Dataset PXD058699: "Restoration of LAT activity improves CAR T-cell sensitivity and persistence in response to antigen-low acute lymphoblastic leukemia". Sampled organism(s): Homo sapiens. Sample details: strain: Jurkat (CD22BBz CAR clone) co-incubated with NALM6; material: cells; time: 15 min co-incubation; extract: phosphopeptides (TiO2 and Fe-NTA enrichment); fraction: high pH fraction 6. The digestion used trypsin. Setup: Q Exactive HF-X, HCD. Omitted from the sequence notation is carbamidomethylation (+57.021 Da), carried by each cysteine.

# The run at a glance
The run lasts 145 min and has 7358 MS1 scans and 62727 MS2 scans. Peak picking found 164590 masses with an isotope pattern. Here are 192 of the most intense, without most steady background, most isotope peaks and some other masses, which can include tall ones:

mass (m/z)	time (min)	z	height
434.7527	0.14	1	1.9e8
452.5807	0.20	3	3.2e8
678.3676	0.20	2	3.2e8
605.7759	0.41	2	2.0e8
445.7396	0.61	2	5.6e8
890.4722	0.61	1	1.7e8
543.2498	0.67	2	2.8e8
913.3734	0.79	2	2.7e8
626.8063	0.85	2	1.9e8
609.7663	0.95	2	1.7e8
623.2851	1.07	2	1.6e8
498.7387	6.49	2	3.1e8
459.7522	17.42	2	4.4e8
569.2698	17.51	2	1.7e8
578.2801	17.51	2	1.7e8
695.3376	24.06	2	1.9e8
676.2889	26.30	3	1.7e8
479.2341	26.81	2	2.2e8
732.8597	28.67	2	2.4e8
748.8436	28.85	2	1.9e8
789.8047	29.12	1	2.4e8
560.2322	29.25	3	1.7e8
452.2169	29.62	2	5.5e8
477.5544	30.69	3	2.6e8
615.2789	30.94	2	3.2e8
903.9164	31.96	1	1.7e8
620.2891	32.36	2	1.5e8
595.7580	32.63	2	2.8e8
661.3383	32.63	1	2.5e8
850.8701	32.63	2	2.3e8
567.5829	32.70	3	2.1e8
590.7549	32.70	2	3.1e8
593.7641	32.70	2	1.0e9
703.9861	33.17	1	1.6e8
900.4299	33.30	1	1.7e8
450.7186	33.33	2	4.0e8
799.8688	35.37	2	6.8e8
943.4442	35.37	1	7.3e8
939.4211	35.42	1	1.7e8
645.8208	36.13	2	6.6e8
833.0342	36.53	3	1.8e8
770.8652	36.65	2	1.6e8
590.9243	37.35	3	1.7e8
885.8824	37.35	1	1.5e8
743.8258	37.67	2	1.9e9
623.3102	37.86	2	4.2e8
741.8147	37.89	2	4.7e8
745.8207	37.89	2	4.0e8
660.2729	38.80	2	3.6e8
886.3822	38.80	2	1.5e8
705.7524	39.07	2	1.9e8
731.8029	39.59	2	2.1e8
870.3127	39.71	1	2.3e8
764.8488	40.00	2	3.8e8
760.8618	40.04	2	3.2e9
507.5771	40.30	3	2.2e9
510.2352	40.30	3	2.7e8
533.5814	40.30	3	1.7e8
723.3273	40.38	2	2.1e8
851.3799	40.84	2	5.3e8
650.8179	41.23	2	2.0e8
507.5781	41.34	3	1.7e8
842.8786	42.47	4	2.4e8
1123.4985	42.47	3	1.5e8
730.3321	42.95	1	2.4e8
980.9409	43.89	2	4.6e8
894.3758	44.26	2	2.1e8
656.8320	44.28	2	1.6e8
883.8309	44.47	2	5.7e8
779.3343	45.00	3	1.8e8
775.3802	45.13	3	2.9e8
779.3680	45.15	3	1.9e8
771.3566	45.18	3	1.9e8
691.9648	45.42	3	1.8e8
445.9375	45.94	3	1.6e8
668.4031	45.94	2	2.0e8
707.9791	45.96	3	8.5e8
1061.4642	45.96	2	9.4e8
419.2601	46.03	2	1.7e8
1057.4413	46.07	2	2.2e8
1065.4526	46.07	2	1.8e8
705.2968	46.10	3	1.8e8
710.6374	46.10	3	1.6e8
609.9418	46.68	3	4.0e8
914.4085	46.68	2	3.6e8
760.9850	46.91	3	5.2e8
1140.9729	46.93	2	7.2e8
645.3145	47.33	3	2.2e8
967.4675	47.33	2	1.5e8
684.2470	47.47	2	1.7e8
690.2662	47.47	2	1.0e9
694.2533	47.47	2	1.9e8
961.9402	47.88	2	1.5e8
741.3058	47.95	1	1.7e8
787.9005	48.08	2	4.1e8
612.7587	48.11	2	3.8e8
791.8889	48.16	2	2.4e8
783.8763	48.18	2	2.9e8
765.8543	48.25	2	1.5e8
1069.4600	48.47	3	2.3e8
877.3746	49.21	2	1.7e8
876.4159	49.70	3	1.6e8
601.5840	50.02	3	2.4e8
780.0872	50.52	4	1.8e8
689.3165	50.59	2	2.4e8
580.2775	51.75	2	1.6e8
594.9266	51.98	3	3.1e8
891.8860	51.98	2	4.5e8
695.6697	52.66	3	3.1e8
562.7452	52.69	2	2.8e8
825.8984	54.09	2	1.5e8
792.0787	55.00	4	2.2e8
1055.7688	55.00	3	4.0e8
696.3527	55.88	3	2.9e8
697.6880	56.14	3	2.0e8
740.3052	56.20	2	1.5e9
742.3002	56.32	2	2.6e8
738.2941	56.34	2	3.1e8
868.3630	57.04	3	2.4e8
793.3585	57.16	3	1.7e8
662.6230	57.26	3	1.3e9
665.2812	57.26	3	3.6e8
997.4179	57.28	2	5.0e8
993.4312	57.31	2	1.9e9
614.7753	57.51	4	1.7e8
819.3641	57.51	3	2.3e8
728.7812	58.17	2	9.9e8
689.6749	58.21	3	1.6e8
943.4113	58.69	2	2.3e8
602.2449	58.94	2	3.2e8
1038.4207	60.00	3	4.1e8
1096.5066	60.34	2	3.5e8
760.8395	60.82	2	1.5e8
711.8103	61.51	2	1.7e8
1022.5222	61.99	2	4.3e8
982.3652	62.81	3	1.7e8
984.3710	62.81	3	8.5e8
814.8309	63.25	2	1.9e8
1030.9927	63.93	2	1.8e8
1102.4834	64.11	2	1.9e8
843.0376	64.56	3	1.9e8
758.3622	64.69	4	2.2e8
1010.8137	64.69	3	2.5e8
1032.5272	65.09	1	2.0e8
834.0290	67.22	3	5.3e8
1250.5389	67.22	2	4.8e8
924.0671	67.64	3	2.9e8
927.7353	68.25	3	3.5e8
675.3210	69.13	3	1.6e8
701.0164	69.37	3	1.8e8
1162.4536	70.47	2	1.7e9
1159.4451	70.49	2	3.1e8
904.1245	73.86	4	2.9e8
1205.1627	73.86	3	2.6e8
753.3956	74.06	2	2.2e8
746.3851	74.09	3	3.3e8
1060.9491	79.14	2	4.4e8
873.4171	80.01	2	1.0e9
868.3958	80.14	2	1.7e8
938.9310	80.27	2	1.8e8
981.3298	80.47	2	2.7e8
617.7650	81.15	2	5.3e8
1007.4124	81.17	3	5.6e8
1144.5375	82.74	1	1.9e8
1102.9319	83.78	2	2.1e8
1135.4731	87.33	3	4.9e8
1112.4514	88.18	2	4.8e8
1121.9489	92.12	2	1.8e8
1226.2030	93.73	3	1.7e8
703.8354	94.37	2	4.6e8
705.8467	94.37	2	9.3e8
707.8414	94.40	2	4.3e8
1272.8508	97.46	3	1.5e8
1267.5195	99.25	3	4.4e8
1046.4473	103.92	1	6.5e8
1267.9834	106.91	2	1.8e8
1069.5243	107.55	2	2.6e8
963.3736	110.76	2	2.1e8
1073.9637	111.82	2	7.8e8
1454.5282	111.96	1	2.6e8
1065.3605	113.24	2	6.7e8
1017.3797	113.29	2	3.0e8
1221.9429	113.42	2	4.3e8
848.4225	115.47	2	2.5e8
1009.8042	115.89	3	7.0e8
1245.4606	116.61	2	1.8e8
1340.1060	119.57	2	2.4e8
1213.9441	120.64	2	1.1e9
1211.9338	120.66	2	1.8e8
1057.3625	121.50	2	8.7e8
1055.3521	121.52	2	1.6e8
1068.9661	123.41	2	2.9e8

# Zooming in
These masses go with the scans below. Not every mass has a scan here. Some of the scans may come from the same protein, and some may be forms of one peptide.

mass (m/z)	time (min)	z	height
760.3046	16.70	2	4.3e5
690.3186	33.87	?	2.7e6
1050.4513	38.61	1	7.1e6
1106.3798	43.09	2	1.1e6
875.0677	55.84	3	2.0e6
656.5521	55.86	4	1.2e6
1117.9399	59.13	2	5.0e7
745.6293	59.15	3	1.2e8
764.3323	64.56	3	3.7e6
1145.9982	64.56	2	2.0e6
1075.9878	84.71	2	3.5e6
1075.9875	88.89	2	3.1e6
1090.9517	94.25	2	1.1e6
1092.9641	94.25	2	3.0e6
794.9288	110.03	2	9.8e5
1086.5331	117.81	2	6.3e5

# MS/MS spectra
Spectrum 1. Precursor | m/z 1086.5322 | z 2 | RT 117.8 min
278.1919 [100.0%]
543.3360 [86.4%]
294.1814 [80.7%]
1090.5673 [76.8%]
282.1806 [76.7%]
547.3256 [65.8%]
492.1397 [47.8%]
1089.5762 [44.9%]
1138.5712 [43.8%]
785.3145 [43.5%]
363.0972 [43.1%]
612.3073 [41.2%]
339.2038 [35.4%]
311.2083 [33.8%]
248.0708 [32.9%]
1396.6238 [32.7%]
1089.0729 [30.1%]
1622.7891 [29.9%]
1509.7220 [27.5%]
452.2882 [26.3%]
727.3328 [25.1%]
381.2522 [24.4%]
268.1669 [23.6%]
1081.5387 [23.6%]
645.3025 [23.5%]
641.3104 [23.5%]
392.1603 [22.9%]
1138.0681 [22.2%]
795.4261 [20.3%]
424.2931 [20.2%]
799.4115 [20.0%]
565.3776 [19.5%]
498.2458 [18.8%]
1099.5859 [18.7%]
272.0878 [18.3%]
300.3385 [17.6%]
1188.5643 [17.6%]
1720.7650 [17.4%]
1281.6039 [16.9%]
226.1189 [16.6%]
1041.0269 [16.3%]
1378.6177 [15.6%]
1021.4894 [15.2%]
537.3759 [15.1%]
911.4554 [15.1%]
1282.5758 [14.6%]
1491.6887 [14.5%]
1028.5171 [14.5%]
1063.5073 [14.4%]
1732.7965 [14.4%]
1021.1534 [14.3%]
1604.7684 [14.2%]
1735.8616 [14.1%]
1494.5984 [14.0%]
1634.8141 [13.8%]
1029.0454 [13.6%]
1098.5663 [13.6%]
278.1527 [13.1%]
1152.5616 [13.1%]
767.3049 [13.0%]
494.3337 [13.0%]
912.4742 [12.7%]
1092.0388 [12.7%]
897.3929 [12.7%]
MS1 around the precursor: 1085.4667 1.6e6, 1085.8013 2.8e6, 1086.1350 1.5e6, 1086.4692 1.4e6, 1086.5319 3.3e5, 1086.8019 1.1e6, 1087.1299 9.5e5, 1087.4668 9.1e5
Peak annotations:
612.3073: y5
727.3328: y6
911.4554: y8
1494.5984: y13
1720.7650: y15
226.1189: b3
339.2038: b4
452.2882: b5
565.3776: b6
1152.5616: y11-H3PO4
1281.6039: y12-H3PO4
641.3104: y12-H3PO4^2+
1396.6238: y13-H3PO4
1509.7220: y14-H3PO4
1622.7891: y15-H3PO4
311.2083: a4
424.2931: a5
537.3759: a6
268.1669: int PGI
381.2522: int PGII
494.3337: int PGIIL
Rank 1: APGIILLDEATS(ph)ALDTSNER(+6) - moderate; APGIILLDEAT(ph)SALDTSNER(+6) - very low
The doubt is over which residue is modified.
Source protein: ATP-binding cassette sub-family B member 6 (ABCB6, Q9NP58)

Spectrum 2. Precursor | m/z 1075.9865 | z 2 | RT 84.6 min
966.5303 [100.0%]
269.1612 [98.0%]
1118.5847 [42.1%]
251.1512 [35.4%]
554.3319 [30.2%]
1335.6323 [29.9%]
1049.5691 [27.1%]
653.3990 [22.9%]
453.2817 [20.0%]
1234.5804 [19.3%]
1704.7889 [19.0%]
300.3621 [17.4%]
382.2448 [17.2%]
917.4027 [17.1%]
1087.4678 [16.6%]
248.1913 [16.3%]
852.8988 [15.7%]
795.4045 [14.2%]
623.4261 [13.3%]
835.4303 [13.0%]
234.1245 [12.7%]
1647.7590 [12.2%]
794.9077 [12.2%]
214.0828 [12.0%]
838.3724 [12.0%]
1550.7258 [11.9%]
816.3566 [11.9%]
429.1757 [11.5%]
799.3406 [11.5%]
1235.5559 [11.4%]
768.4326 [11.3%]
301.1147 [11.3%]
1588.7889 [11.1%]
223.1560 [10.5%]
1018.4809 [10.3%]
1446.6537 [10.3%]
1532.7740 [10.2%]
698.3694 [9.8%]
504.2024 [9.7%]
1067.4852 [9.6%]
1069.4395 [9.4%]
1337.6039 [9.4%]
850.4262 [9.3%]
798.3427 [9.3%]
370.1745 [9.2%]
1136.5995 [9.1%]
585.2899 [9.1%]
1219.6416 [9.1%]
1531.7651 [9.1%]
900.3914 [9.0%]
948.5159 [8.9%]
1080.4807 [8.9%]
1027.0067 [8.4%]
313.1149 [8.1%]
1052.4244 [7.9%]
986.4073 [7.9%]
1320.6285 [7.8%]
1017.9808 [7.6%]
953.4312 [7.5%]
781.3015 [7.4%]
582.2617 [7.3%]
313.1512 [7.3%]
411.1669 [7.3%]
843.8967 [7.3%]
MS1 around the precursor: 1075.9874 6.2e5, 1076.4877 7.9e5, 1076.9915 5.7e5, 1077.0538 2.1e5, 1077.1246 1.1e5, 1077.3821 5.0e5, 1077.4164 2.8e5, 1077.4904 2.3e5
Peak annotations:
269.1612: y2
382.2448: y3
453.2817: y4
554.3319: y5
653.3990: y6
768.4326: y7
966.5303: y9
1234.5804: y11
1335.6323: y12
1550.7258: y14
1647.7590: y15
1704.7889: y16
852.8988: y16^2+
504.2024: b6
816.3566: b9
917.4027: b10
251.1512: y2-H2O
948.5159: y9-H2O
1049.5691: y10-H3PO4
1136.5995: y11-H3PO4
1446.6537: y13-NH3
843.8967: y16-H2O^2+
214.0828: b3-H2O
301.1147: b4-H2O
429.1757: b5-H2O
798.3427: b9-H2O
986.4073: b11-H2O
1087.4678: b12-H3PO4
1027.0067: prec-H3PO4^2+
1067.4852: prec-NH3^2+
313.1512: int PSQ
370.1745: int SQGP
585.2899: int PTDVTA
Rank 1: GSSSQGPSQTST(ph)PTDVTAIHL - high; GSSSQGPSQTS(ph)TPTDVTAIHL - very low
The doubt is over which residue is modified.
Source protein: G1/S-specific cyclin-D3 (CCND3, P30281)

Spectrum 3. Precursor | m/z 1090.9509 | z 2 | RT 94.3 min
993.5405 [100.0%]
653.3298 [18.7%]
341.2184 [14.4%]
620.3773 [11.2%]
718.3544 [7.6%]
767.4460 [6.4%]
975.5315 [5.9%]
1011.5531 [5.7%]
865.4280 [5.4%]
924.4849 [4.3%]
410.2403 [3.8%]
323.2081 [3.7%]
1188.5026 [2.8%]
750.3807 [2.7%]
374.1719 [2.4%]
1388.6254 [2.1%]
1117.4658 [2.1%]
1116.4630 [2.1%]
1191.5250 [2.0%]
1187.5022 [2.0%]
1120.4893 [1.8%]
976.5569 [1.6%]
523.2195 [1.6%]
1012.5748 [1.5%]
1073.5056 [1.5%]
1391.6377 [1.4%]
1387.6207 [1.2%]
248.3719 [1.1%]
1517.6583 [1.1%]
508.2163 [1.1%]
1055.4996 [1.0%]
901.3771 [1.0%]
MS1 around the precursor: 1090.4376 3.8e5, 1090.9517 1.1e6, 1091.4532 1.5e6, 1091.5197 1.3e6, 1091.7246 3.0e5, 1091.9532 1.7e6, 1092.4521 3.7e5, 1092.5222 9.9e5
Peak annotations:
901.3771: y8
1116.4630: y10
1187.5022: y11
1387.6207: y13
1117.4658: y10 isotope
1188.5026: y11 isotope
Rank 1: SGEEDFESLASQFSDCSSAK - low
Source protein: Peptidyl-prolyl cis-trans isomerase NIMA-interacting 1 (PIN1, Q13526), if the peptide is right

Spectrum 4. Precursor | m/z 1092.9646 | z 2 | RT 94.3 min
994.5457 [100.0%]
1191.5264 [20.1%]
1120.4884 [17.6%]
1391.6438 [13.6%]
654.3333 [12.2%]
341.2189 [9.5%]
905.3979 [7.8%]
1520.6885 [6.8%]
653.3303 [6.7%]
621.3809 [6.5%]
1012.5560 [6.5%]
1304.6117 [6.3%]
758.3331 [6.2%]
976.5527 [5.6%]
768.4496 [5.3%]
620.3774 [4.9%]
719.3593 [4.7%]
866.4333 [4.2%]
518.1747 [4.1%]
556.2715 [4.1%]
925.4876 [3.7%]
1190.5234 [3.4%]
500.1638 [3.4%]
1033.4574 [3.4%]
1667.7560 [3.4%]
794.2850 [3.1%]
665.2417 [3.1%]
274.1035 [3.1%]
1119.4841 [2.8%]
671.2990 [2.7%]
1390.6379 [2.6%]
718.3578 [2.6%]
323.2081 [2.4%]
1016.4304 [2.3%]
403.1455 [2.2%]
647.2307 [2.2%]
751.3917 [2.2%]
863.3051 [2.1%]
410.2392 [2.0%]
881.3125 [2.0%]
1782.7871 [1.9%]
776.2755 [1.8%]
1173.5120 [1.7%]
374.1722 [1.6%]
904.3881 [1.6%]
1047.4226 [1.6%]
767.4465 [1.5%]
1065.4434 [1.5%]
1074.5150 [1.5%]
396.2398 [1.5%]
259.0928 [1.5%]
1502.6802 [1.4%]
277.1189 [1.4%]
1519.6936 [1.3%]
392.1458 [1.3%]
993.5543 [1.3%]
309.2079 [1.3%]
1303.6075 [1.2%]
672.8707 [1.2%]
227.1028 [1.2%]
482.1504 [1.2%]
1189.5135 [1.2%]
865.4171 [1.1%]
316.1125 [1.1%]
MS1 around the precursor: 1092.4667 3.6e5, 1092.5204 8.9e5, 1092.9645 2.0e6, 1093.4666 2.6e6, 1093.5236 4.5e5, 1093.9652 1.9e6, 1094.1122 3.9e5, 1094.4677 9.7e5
Peak annotations:
309.2079: y3
396.2398: y4
556.2715: y5
671.2990: y6
758.3331: y7
905.3979: y8
1033.4574: y9
1120.4884: y10
1191.5264: y11
1304.6117: y12
1391.6438: y13
1520.6885: y14
1667.7560: y15
1782.7871: y16
274.1035: b3
403.1455: b4
518.1747: b5
665.2417: b6
794.2850: b7
881.3125: b8
1065.4434: b10
1016.4304: y9-NH3
1173.5120: y11-H2O
1502.6802: y14-H2O
500.1638: b5-H2O
647.2307: b6-H2O
776.2755: b7-H2O
863.3051: b8-H2O
1047.4226: b10-H2O
316.1125: int GEE
392.1458: int EDF
Rank 1: SGEEDFESLASQFSDCSSAK(+4) - very high
Source protein: Peptidyl-prolyl cis-trans isomerase NIMA-interacting 1 (PIN1, Q13526)

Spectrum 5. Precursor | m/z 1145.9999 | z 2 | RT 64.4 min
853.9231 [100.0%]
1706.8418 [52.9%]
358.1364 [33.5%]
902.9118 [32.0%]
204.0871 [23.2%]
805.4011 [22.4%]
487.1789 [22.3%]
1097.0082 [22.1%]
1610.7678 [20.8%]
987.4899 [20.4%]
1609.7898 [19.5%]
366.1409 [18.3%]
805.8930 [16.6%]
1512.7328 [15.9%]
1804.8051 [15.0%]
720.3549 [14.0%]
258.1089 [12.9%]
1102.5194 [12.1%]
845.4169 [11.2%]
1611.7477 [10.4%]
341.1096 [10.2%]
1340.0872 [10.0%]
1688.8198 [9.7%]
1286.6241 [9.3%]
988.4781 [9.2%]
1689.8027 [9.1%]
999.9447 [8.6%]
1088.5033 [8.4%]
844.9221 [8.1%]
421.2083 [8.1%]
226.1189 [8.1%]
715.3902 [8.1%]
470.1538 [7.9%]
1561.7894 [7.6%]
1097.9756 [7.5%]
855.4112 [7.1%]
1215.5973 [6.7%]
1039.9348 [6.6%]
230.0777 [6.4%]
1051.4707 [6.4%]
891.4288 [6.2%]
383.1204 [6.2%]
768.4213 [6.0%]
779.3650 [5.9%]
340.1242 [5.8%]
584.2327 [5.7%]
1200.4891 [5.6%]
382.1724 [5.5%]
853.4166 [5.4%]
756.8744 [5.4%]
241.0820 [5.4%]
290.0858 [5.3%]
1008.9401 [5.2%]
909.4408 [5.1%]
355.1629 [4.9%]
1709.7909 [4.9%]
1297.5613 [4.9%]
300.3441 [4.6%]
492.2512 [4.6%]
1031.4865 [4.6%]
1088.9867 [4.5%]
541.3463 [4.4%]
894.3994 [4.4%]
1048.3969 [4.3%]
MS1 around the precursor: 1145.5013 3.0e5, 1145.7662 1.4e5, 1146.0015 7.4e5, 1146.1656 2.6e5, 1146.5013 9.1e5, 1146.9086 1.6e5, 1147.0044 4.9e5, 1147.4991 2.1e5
Peak annotations:
541.3463: y4
1200.4891: y9
1804.8051: y15
902.9118: y15^2+
230.0777: b2
358.1364: b3
487.1789: b4
584.2327: b5
987.4899: y8-H3PO4
1102.5194: y9-H3PO4
1215.5973: y10-H3PO4
1512.7328: y13-H3PO4
756.8744: y13-H3PO4^2+
1609.7898: y14-H3PO4
805.4011: y14-H3PO4^2+
1706.8418: y15-H3PO4
853.9231: y15-H3PO4^2+
894.3994: y15-NH3^2+
340.1242: b3-H2O
341.1096: b3-NH3
470.1538: b4-NH3
1097.0082: prec-H3PO4^2+
258.1089: int QE
355.1629: int QEP
421.2083: int EPPP
Rank 1: NDQEPPPEALDFS(ph)DDEK(+4)EK(+4) - very high
Source protein: H/ACA ribonucleoprotein complex non-core subunit NAF1 (NAF1, Q96HR8)

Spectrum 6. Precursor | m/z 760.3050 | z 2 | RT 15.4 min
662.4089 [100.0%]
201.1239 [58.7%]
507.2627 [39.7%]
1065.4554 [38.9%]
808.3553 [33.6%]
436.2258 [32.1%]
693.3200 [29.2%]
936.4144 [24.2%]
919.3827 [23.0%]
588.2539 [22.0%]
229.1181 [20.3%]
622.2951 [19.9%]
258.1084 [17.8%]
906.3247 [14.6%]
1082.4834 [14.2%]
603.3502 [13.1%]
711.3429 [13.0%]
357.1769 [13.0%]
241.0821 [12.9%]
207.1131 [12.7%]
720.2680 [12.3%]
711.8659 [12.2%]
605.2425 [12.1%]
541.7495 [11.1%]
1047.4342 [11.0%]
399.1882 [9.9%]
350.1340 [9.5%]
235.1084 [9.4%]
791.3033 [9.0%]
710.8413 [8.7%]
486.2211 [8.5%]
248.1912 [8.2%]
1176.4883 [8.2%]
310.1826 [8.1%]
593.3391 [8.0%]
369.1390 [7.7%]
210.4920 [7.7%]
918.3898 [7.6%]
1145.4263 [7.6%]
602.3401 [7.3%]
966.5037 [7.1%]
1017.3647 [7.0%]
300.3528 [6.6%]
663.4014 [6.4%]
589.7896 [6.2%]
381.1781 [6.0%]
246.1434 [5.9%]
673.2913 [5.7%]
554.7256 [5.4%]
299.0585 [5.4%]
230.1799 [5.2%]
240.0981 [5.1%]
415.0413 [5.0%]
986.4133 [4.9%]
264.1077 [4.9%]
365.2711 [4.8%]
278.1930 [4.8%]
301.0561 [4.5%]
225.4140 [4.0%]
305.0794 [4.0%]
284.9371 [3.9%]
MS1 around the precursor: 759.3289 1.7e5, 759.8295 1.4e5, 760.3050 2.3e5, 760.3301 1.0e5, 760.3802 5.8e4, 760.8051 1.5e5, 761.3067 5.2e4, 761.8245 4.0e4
Peak annotations:
310.1826: y2
605.2425: y5
720.2680: y6
791.3033: y7
906.3247: y8
229.1181: b2
357.1769: b3
486.2211: b4
986.4133: b9
436.2258: y4-H3PO4
507.2627: y5-H3PO4
622.2951: y6-H3PO4
693.3200: y7-H3PO4
808.3553: y8-H3PO4
936.4144: y9-H3PO4
1017.3647: y9-NH3
1065.4554: y10-H3PO4
1145.4263: y10-H2O
201.1239: a2
240.0981: int QE-H2O
258.1084: int QE
Rank 1: DLQEQDADAGS(ph)ER(+6) - very high
Source protein: Putative ATP-dependent RNA helicase DHX57 (DHX57, Q6P158)

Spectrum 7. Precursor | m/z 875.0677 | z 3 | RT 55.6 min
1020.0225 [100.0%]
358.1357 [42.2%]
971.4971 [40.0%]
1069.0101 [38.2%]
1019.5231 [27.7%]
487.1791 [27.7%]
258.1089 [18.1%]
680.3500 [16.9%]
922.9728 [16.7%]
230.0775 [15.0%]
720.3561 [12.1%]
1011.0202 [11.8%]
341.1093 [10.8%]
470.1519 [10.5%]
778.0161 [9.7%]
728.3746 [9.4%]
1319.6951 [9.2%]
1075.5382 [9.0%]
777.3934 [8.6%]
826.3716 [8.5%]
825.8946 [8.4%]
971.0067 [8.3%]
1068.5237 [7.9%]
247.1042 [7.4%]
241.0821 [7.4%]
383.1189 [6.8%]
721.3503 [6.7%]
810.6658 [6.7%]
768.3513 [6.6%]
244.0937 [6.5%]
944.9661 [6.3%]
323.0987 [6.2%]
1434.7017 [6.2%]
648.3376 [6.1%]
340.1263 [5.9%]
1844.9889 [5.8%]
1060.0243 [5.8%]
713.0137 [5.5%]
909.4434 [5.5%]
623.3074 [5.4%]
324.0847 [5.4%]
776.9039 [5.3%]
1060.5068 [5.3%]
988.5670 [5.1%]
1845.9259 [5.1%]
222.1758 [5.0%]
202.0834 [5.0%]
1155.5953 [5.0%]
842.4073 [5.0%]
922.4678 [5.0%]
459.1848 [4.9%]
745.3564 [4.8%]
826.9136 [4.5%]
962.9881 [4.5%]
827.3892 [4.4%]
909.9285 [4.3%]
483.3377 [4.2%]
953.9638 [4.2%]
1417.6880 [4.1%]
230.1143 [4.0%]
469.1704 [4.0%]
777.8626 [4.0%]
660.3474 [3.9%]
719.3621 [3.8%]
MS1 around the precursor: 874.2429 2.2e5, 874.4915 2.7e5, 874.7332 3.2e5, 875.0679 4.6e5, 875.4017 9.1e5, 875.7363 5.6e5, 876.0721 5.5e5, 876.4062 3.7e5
Compared with scan 5, this peptide measures about 332.20 Da heavier. The peaks in common include scan 5's b2, b3 and b4. Moved by the same mass, divided by the ion's charge: that scan's y15^2+ to 1069.0101 (y18^2+ here).
Peak annotations:
222.1758: y2
483.3377: y4
988.5670: y8
1069.0101: y18^2+
230.0775: b2
358.1357: b3
487.1791: b4
1319.6951: y11-H3PO4
660.3474: y11-H3PO4^2+
922.9728: y16-H3PO4^2+
971.4971: y17-H3PO4^2+
1020.0225: y18-H3PO4^2+
1060.5068: y18-NH3^2+
340.1263: b3-H2O
341.1093: b3-NH3
469.1704: b4-H2O
470.1519: b4-NH3
202.0834: a2
459.1848: a4
842.4073: prec-H3PO4^3+
230.1143: int QE-CO
244.0937: int DQ
258.1089: int QE
623.3074: int PPEALD
Rank 1: NDQEPPPEALDFS(ph)DDEK(+4)EK(+4)EAK(+4) - high
Source protein: H/ACA ribonucleoprotein complex non-core subunit NAF1 (NAF1, Q96HR8)

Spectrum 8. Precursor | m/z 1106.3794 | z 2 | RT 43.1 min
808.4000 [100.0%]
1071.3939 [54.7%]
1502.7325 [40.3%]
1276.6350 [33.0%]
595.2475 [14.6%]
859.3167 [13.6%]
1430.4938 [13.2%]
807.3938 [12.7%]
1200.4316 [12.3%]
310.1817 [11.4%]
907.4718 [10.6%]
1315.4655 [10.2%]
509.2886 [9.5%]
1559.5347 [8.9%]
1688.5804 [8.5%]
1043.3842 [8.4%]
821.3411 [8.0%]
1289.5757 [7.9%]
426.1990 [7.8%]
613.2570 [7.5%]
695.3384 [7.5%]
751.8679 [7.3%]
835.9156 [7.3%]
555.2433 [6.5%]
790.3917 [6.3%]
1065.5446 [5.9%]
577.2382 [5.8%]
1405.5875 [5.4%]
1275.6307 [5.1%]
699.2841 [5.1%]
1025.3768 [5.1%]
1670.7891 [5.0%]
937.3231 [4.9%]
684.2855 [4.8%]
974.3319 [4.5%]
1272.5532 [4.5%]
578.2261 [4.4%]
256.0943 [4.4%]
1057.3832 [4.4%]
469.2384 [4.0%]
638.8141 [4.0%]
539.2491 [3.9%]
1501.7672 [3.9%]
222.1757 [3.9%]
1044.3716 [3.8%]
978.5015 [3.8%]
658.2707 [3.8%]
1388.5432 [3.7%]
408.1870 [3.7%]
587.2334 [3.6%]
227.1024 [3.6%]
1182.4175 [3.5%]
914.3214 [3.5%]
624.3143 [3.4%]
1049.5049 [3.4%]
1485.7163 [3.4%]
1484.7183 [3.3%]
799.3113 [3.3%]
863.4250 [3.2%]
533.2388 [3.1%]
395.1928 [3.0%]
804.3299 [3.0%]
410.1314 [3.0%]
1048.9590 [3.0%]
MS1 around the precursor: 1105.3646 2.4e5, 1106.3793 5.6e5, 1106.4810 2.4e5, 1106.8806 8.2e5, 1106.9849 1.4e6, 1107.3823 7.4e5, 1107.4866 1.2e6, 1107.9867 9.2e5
Peak annotations:
310.1817: y2
539.2491: y4
699.2841: y5
859.3167: y6
974.3319: y7
1071.3939: y8
1200.4316: y9
1315.4655: y10
1430.4938: y11
1559.5347: y12
1688.5804: y13
408.1870: y3-NH3
1182.4175: y9-H2O
426.1990: b5-H3PO4
555.2433: b6-H3PO4
684.2855: b7-H3PO4
799.3113: b8-H3PO4
1043.3842: b10-H3PO4
1057.3832: prec-H3PO4^2+
Rank 1: GLS(ph)GEEEDDEPDCCNDER(+6) - very high
Source protein: Putative ATP-dependent RNA helicase DHX57 (DHX57, Q6P158)

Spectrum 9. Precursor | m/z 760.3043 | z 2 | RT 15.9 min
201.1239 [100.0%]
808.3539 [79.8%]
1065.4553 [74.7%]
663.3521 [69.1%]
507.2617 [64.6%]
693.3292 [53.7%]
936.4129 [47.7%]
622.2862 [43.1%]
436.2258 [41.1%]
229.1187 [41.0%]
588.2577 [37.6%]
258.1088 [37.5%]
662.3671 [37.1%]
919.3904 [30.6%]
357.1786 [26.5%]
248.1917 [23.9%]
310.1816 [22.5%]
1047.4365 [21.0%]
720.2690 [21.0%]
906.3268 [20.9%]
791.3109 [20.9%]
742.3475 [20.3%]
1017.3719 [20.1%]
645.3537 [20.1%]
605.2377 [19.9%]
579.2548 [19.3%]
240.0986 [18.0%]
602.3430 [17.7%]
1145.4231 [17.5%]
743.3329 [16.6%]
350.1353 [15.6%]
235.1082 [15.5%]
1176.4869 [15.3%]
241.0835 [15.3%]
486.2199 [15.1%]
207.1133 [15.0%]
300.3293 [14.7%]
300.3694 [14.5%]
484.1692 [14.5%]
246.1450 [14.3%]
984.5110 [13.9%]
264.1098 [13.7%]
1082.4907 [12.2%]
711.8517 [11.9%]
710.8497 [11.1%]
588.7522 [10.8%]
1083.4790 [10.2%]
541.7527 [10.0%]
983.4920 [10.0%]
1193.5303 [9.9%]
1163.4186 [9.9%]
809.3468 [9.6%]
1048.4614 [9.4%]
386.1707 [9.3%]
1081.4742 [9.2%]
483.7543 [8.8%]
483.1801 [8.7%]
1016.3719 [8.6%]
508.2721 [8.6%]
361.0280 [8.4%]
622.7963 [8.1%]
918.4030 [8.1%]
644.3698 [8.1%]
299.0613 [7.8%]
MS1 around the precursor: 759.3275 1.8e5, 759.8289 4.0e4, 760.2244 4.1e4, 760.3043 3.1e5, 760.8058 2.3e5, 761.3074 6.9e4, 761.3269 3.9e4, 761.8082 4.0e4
The same precursor as scan 6 and at about the same time. Recurring here: scan 6's b2, b3, b4, y2, y5, y6, y7 and y8.
Peak annotations:
310.1816: y2
605.2377: y5
720.2690: y6
791.3109: y7
906.3268: y8
1163.4186: y10
229.1187: b2
357.1786: b3
486.2199: b4
436.2258: y4-H3PO4
507.2617: y5-H3PO4
622.2862: y6-H3PO4
693.3292: y7-H3PO4
808.3539: y8-H3PO4
936.4129: y9-H3PO4
1016.3719: y9-H2O
1017.3719: y9-NH3
1065.4553: y10-H3PO4
1145.4231: y10-H2O
1193.5303: y11-H3PO4
201.1239: a2
240.0986: int QE-H2O
258.1088: int QE
386.1707: int QEQ
Rank 1: DLQEQDADAGS(ph)ER(+6) - very high
Source protein: Putative ATP-dependent RNA helicase DHX57 (DHX57, Q6P158)

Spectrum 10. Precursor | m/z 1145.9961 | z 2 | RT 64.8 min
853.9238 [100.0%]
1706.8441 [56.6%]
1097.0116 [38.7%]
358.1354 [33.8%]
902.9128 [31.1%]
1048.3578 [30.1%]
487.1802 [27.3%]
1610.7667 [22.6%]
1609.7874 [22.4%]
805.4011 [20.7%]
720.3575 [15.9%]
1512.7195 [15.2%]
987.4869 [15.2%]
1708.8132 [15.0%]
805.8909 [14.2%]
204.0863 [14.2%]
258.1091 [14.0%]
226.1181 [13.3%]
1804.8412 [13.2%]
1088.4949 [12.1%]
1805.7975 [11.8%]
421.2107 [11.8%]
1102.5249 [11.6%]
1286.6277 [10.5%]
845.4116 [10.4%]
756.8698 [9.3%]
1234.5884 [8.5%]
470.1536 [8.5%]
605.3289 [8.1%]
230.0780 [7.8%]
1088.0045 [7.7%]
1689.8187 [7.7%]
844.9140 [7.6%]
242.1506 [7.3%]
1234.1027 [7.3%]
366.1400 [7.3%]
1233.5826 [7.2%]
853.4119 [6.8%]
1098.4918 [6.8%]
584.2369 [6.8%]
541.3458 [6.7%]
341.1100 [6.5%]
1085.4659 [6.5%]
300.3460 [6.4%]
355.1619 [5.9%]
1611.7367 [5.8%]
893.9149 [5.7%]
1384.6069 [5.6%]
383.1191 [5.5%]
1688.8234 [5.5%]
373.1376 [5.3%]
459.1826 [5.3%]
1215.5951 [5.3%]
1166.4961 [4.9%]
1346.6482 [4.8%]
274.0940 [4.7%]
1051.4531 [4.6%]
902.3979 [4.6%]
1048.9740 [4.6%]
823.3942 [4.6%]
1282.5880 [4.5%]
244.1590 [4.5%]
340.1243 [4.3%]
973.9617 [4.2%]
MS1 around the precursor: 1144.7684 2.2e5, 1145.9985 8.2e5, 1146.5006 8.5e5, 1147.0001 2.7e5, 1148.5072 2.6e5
The same precursor as scan 5 and at about the same time. Shared peaks include that scan's b2, b3, b4, b5, y4 and y15^2+.
Peak annotations:
541.3458: y4
1085.4659: y8
1384.6069: y11
902.9128: y15^2+
230.0780: b2
358.1354: b3
487.1802: b4
584.2369: b5
987.4869: y8-H3PO4
1102.5249: y9-H3PO4
1215.5951: y10-H3PO4
1286.6277: y11-H3PO4
1512.7195: y13-H3PO4
756.8698: y13-H3PO4^2+
1609.7874: y14-H3PO4
805.4011: y14-H3PO4^2+
1706.8441: y15-H3PO4
853.9238: y15-H3PO4^2+
893.9149: y15-H2O^2+
340.1243: b3-H2O
341.1100: b3-NH3
470.1536: b4-NH3
459.1826: a4
1097.0116: prec-H3PO4^2+
258.1091: int QE
355.1619: int QEP
373.1376: int DQE
421.2107: int EPPP
605.3289: int PPPEAL
Rank 1: NDQEPPPEALDFS(ph)DDEK(+4)EK(+4) - very high
Source protein: H/ACA ribonucleoprotein complex non-core subunit NAF1 (NAF1, Q96HR8)

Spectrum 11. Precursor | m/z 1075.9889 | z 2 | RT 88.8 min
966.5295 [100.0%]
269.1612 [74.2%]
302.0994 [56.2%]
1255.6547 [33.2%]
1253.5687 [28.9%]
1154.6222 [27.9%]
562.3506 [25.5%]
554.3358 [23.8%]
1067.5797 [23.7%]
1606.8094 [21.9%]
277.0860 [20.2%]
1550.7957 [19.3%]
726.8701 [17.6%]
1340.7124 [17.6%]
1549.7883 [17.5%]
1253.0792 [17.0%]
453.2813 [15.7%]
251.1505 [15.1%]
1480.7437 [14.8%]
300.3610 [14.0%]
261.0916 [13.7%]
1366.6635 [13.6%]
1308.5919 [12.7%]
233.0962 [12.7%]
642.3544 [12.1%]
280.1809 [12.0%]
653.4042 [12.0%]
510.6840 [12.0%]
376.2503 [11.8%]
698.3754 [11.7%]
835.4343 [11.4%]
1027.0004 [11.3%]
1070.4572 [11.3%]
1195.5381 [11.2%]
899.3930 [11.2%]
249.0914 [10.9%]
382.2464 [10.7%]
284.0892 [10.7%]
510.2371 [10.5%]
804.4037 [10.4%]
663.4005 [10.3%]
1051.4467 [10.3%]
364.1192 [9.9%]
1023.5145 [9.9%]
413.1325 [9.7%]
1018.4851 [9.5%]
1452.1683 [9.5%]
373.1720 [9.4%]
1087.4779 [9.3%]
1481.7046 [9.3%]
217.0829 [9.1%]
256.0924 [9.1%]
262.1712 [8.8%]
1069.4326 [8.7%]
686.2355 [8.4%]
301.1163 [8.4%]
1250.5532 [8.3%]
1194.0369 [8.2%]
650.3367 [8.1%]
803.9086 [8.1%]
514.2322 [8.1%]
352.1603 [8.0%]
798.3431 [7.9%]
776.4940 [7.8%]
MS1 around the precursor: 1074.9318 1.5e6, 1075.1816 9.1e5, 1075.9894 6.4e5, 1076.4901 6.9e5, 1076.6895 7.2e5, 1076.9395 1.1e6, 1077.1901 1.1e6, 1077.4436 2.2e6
The same precursor as scan 2, but 4 min later. A modification may sit on another residue here, which would move the fragments between the two sites. The peaks in common include that scan's y2, y3, y4, y5, y6 and y9.
Peak annotations:
269.1612: y2
382.2464: y3
453.2813: y4
554.3358: y5
653.4042: y6
966.5295: y9
1067.5797: y10
1154.6222: y11
1255.6547: y12
251.1505: y2-H2O
726.8701: y14-H3PO4^2+
1549.7883: y15-H3PO4
1606.8094: y16-H3PO4
803.9086: y16-H3PO4^2+
301.1163: b4-H2O
798.3431: b9-H3PO4
899.3930: b10-H3PO4
1087.4779: b12-H3PO4
1027.0004: prec-H3PO4^2+
217.0829: int TD
804.4037: y16-H3PO4^2+ isotope
1550.7957: y15-H3PO4 isotope
Rank 1: GSSSQGPS(ph)QTSTPTDVTAIHL - high
Source protein: G1/S-specific cyclin-D3 (CCND3, P30281)

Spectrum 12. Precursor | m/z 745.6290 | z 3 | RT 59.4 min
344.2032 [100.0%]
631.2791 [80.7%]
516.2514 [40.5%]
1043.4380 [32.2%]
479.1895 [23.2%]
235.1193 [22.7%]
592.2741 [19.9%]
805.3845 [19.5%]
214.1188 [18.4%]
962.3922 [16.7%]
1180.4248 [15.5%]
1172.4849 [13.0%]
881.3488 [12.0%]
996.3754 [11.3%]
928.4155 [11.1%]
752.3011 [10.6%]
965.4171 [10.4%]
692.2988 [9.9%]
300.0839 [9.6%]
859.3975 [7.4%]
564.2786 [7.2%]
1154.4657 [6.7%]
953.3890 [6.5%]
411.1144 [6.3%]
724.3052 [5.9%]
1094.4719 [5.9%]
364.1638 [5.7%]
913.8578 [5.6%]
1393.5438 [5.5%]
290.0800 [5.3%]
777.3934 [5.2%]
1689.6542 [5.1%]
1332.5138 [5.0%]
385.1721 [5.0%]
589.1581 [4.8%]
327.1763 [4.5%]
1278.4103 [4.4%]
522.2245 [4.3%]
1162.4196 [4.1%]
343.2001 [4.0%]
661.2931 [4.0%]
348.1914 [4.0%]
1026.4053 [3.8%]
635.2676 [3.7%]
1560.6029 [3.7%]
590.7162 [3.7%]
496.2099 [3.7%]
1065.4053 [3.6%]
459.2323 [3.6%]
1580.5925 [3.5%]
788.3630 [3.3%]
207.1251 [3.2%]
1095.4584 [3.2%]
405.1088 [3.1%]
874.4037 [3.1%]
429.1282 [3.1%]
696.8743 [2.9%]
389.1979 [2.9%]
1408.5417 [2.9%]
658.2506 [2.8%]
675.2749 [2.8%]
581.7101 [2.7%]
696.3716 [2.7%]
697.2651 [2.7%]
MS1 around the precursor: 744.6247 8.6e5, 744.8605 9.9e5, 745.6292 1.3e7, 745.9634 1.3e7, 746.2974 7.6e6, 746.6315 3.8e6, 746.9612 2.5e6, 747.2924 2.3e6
Peak annotations:
344.2032: y2
459.2323: y3
516.2514: y4
631.2791: y5
859.3975: y7
214.1188: b2
692.2988: b6
805.3845: b7
965.4171: b8
1094.4719: b9
327.1763: y2-NH3
928.4155: y8-H3PO4
1043.4380: y9-H3PO4
522.2245: y9-H3PO4^2+
1172.4849: y10-H3PO4
1332.5138: y11-H3PO4
1689.6542: y14-H3PO4
913.8578: y15-H3PO4^2+
962.3922: y16-H3PO4^2+
675.2749: b6-NH3
788.3630: b7-NH3
1393.5438: b12-H3PO4
697.2651: b12-H3PO4^2+
777.3934: a7
207.1251: int PH-CO
235.1193: int PH
290.0800: int CE
364.1638: int PHE
405.1088: int CED
479.1895: int PHED
592.2741: int PHEDI
752.3011: int PHEDIC
Rank 1: NVPHEDICEDS(ph)DIDGDYR(+6) - very high
Source protein: Importin subunit alpha-3 (KPNA4, O00629)

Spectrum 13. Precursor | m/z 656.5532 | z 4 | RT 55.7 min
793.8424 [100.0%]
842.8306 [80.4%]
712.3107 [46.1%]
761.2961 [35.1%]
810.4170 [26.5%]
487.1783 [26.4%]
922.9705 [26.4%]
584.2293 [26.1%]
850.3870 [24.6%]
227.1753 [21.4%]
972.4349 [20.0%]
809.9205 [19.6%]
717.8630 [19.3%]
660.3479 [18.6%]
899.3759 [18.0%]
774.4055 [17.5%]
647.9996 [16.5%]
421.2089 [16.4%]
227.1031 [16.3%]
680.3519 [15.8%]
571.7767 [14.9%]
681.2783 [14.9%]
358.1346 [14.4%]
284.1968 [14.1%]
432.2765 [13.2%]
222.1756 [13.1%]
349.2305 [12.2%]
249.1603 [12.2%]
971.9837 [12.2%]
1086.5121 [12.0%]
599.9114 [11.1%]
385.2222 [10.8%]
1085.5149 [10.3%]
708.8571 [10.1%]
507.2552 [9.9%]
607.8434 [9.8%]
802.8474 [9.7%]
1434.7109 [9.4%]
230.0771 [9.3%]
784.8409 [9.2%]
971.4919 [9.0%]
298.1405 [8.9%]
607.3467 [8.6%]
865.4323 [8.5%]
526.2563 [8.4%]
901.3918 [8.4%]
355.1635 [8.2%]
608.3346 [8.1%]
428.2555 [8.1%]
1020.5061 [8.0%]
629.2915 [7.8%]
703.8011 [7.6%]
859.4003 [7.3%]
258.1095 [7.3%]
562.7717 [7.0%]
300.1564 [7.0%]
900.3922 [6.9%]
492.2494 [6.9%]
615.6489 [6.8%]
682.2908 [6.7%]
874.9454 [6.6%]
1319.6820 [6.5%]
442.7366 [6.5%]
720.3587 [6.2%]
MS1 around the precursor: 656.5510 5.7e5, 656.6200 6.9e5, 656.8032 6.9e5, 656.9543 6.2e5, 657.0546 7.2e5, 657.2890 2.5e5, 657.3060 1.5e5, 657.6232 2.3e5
Same neutral mass as scan 7, in a different charge state and at about the same time. Shared peaks include that scan's b2, b3, b4 and y2.
Peak annotations:
222.1756: y2
230.0771: b2
358.1346: b3
487.1783: b4
584.2293: b5
681.2783: b6
1319.6820: y11-H3PO4
660.3479: y11-H3PO4^2+
1434.7109: y12-H3PO4
717.8630: y12-H3PO4^2+
774.4055: y13-H3PO4^2+
809.9205: y14-H3PO4^2+
850.3870: y14-NH3^2+
922.9705: y16-H3PO4^2+
971.4919: y17-H3PO4^2+
298.1405: int PEA
300.1564: int ALD
355.1635: int QEP
421.2089: int EPPP
810.4170: y14-H3PO4^2+ isotope
Rank 1: NDQEPPPEALDFS(ph)DDEK(+4)EK(+4)EAK(+4) - high
Source protein: H/ACA ribonucleoprotein complex non-core subunit NAF1 (NAF1, Q96HR8)

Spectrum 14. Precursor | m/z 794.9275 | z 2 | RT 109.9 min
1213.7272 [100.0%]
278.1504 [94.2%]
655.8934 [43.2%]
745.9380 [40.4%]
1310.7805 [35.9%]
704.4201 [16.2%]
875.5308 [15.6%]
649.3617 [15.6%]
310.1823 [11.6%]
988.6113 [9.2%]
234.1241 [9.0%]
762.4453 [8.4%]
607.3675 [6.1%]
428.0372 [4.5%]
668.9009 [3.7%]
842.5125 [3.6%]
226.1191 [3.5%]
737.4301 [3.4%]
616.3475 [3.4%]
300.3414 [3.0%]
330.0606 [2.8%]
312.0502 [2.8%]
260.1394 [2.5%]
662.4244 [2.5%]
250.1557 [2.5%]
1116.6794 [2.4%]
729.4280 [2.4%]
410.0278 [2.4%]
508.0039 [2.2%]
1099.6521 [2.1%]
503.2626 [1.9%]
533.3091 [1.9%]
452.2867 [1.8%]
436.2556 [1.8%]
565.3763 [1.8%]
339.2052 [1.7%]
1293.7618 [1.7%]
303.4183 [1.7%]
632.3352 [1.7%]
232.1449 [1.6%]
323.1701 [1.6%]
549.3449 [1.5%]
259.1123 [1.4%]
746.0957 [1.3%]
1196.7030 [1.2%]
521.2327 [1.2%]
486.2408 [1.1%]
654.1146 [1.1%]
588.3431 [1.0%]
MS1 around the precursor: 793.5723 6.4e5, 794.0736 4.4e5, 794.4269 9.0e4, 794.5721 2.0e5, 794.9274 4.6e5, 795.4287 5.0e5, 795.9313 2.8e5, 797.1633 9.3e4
Peak annotations:
310.1823: y2
649.3617: y5
762.4453: y6
875.5308: y7
988.6113: y8
1116.6794: y9
1213.7272: y10
607.3675: y10^2+
1310.7805: y11
655.8934: y11^2+
704.4201: y12^2+
632.3352: y5-NH3
1099.6521: y9-NH3
1196.7030: y10-NH3
1293.7618: y11-NH3
278.1504: b3-H3PO4
503.2626: b5-H3PO4
616.3475: b6-H3PO4
729.4280: b7-H3PO4
842.5125: b8-H3PO4
745.9380: prec-H3PO4^2+
226.1191: int PQ
323.1701: int PPQ
339.2052: int PQI
436.2556: int PPQI
452.2867: int PQIL
533.3091: int PPPQI
565.3763: int PQILL
662.4244: int PPQILL
Rank 1: T(ph)PPPQILLPLEER(+6) - very high
Source protein: Transcription elongation regulator 1-like protein (TCERG1L, Q5VWI1)

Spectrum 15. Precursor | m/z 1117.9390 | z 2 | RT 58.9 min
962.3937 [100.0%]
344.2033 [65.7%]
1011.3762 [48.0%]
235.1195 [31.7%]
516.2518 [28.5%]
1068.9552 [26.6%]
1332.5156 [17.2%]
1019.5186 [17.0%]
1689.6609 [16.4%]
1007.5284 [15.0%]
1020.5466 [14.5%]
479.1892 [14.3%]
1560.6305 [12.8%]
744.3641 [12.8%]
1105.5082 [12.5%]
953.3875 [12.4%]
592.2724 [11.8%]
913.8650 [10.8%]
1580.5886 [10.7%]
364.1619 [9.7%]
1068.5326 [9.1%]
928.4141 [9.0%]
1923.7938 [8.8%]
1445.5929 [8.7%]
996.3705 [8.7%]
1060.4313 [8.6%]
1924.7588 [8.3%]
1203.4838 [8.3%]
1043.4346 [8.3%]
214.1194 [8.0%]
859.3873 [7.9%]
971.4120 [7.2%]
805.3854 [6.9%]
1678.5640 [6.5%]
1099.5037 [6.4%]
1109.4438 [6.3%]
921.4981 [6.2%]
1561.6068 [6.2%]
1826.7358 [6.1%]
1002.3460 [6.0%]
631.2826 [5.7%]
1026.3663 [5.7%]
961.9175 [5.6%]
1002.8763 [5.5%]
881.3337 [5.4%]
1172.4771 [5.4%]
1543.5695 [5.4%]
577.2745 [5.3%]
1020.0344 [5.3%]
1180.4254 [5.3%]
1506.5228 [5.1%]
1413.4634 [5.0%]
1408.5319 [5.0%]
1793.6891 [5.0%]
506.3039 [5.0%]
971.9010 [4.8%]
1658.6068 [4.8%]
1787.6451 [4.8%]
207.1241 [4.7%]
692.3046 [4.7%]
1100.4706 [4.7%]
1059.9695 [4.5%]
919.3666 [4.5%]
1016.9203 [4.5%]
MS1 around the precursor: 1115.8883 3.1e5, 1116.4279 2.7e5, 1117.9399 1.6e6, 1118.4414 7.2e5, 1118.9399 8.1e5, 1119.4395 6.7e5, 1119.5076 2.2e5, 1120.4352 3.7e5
The same neutral mass as scan 12, at another charge and at about the same time. Recurring here: that scan's b2, b6, b7, y2, y4, y5 and y7.
Peak annotations:
344.2033: y2
516.2518: y4
631.2826: y5
744.3641: y6
859.3873: y7
1543.5695: y12
1658.6068: y13
1787.6451: y14
1011.3762: y16^2+
214.1194: b2
577.2745: b5
692.3046: b6
805.3854: b7
928.4141: y8-H3PO4
1043.4346: y9-H3PO4
1172.4771: y10-H3PO4
1332.5156: y11-H3PO4
1413.4634: y11-NH3
1445.5929: y12-H3PO4
1560.6305: y13-H3PO4
1689.6609: y14-H3PO4
1826.7358: y15-H3PO4
913.8650: y15-H3PO4^2+
1923.7938: y16-H3PO4
962.3937: y16-H3PO4^2+
1002.8763: y16-NH3^2+
1793.6891: b16-H3PO4
1068.9552: prec-H3PO4^2+
207.1241: int PH-CO
235.1195: int PH
364.1619: int PHE
479.1892: int PHED
592.2724: int PHEDI
Rank 1: NVPHEDICEDS(ph)DIDGDYR(+6) - very high
Source protein: Importin subunit alpha-3 (KPNA4, O00629)

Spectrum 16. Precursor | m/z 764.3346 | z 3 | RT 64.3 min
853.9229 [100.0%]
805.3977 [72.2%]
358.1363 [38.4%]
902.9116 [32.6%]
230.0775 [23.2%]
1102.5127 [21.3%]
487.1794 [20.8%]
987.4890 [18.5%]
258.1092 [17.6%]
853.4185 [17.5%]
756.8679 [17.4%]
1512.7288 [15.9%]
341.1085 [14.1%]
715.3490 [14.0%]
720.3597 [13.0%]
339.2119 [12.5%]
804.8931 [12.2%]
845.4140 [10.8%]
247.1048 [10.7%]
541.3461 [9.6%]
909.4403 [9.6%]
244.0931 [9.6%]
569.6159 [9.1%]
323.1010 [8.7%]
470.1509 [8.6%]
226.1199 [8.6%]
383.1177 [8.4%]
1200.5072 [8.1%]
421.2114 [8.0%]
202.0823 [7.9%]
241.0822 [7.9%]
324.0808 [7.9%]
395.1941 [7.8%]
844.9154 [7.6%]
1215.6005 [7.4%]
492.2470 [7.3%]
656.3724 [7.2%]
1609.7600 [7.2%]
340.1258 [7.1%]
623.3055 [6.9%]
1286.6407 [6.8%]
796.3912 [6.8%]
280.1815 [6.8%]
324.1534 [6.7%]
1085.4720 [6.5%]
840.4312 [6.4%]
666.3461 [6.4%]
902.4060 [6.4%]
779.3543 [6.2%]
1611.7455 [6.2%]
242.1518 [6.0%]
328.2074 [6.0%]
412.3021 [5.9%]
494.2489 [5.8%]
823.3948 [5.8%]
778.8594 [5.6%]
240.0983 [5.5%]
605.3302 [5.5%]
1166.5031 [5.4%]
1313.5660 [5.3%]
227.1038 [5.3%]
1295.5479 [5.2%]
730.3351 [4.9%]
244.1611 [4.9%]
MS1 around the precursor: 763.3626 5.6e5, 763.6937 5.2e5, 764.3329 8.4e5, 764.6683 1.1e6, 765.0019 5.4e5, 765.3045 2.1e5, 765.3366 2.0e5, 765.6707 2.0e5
Same neutral mass as scan 5, in a different charge state and at about the same time. The peaks in common include that scan's b2, b3, b4, y4, y9 and y15^2+.
Peak annotations:
280.1815: y2
412.3021: y3
541.3461: y4
656.3724: y5
1085.4720: y8
1200.5072: y9
1313.5660: y10
902.9116: y15^2+
230.0775: b2
358.1363: b3
487.1794: b4
840.4312: y7-H3PO4
987.4890: y8-H3PO4
494.2489: y8-H3PO4^2+
1102.5127: y9-H3PO4
1215.6005: y10-H3PO4
1286.6407: y11-H3PO4
1512.7288: y13-H3PO4
756.8679: y13-H3PO4^2+
805.3977: y14-H3PO4^2+
853.9229: y15-H3PO4^2+
340.1258: b3-H2O
341.1085: b3-NH3
470.1509: b4-NH3
202.0823: a2
227.1038: int EP
240.0983: int QE-H2O
244.0931: int DQ
258.1092: int QE
395.1941: int PPEA
421.2114: int EPPP
492.2470: int PPPEA
605.3302: int PPPEAL
623.3055: int PPEALD
Rank 1: NDQEPPPEALDFS(ph)DDEK(+4)EK(+4) - very high
Source protein: H/ACA ribonucleoprotein complex non-core subunit NAF1 (NAF1, Q96HR8)

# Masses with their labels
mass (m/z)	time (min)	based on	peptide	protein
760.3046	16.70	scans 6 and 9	DLQEQDADAGS(ph)ER(+6)	DHX57
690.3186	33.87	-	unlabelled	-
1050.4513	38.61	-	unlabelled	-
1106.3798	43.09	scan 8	GLS(ph)GEEEDDEPDCCNDER(+6)	DHX57
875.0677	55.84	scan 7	NDQEPPPEALDFS(ph)DDEK(+4)EK(+4)EAK(+4)	NAF1
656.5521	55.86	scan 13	NDQEPPPEALDFS(ph)DDEK(+4)EK(+4)EAK(+4)	NAF1
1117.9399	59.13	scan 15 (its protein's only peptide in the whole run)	NVPHEDICEDS(ph)DIDGDYR(+6)	KPNA4 (rests on one peptide)
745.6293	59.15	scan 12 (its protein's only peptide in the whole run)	NVPHEDICEDS(ph)DIDGDYR(+6)	KPNA4 (rests on one peptide)
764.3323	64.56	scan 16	NDQEPPPEALDFS(ph)DDEK(+4)EK(+4)	NAF1
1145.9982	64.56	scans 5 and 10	NDQEPPPEALDFS(ph)DDEK(+4)EK(+4)	NAF1
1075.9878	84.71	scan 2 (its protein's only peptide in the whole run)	GSSSQGPSQTST(ph)PTDVTAIHL (site uncertain)	CCND3 (rests on one peptide)
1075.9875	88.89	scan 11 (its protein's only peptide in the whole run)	GSSSQGPS(ph)QTSTPTDVTAIHL	CCND3 (rests on one peptide)
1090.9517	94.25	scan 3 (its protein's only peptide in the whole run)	SGEEDFESLASQFSDCSSAK (uncertain)	PIN1, if the peptide is right (rests on one peptide)
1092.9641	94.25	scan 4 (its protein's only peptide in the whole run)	SGEEDFESLASQFSDCSSAK(+4)	PIN1 (rests on one peptide)
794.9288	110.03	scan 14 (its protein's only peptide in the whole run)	T(ph)PPPQILLPLEER(+6)	TCERG1L (rests on one peptide)
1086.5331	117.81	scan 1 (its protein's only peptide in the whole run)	APGIILLDEATS(ph)ALDTSNER(+6) (site uncertain)	ABCB6 (rests on one peptide)

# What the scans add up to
- Scans 5, 7, 10, 13 and 16: 2 peptides of H/ACA ribonucleoprotein complex non-core subunit NAF1 (NAF1, Q96HR8). These scans cover residues 303-324 of its 494 residues.
- Scans 6, 8 and 9: 2 peptides of Putative ATP-dependent RNA helicase DHX57 (DHX57, Q6P158). These scans cover residues 117-147 of its 1386 residues.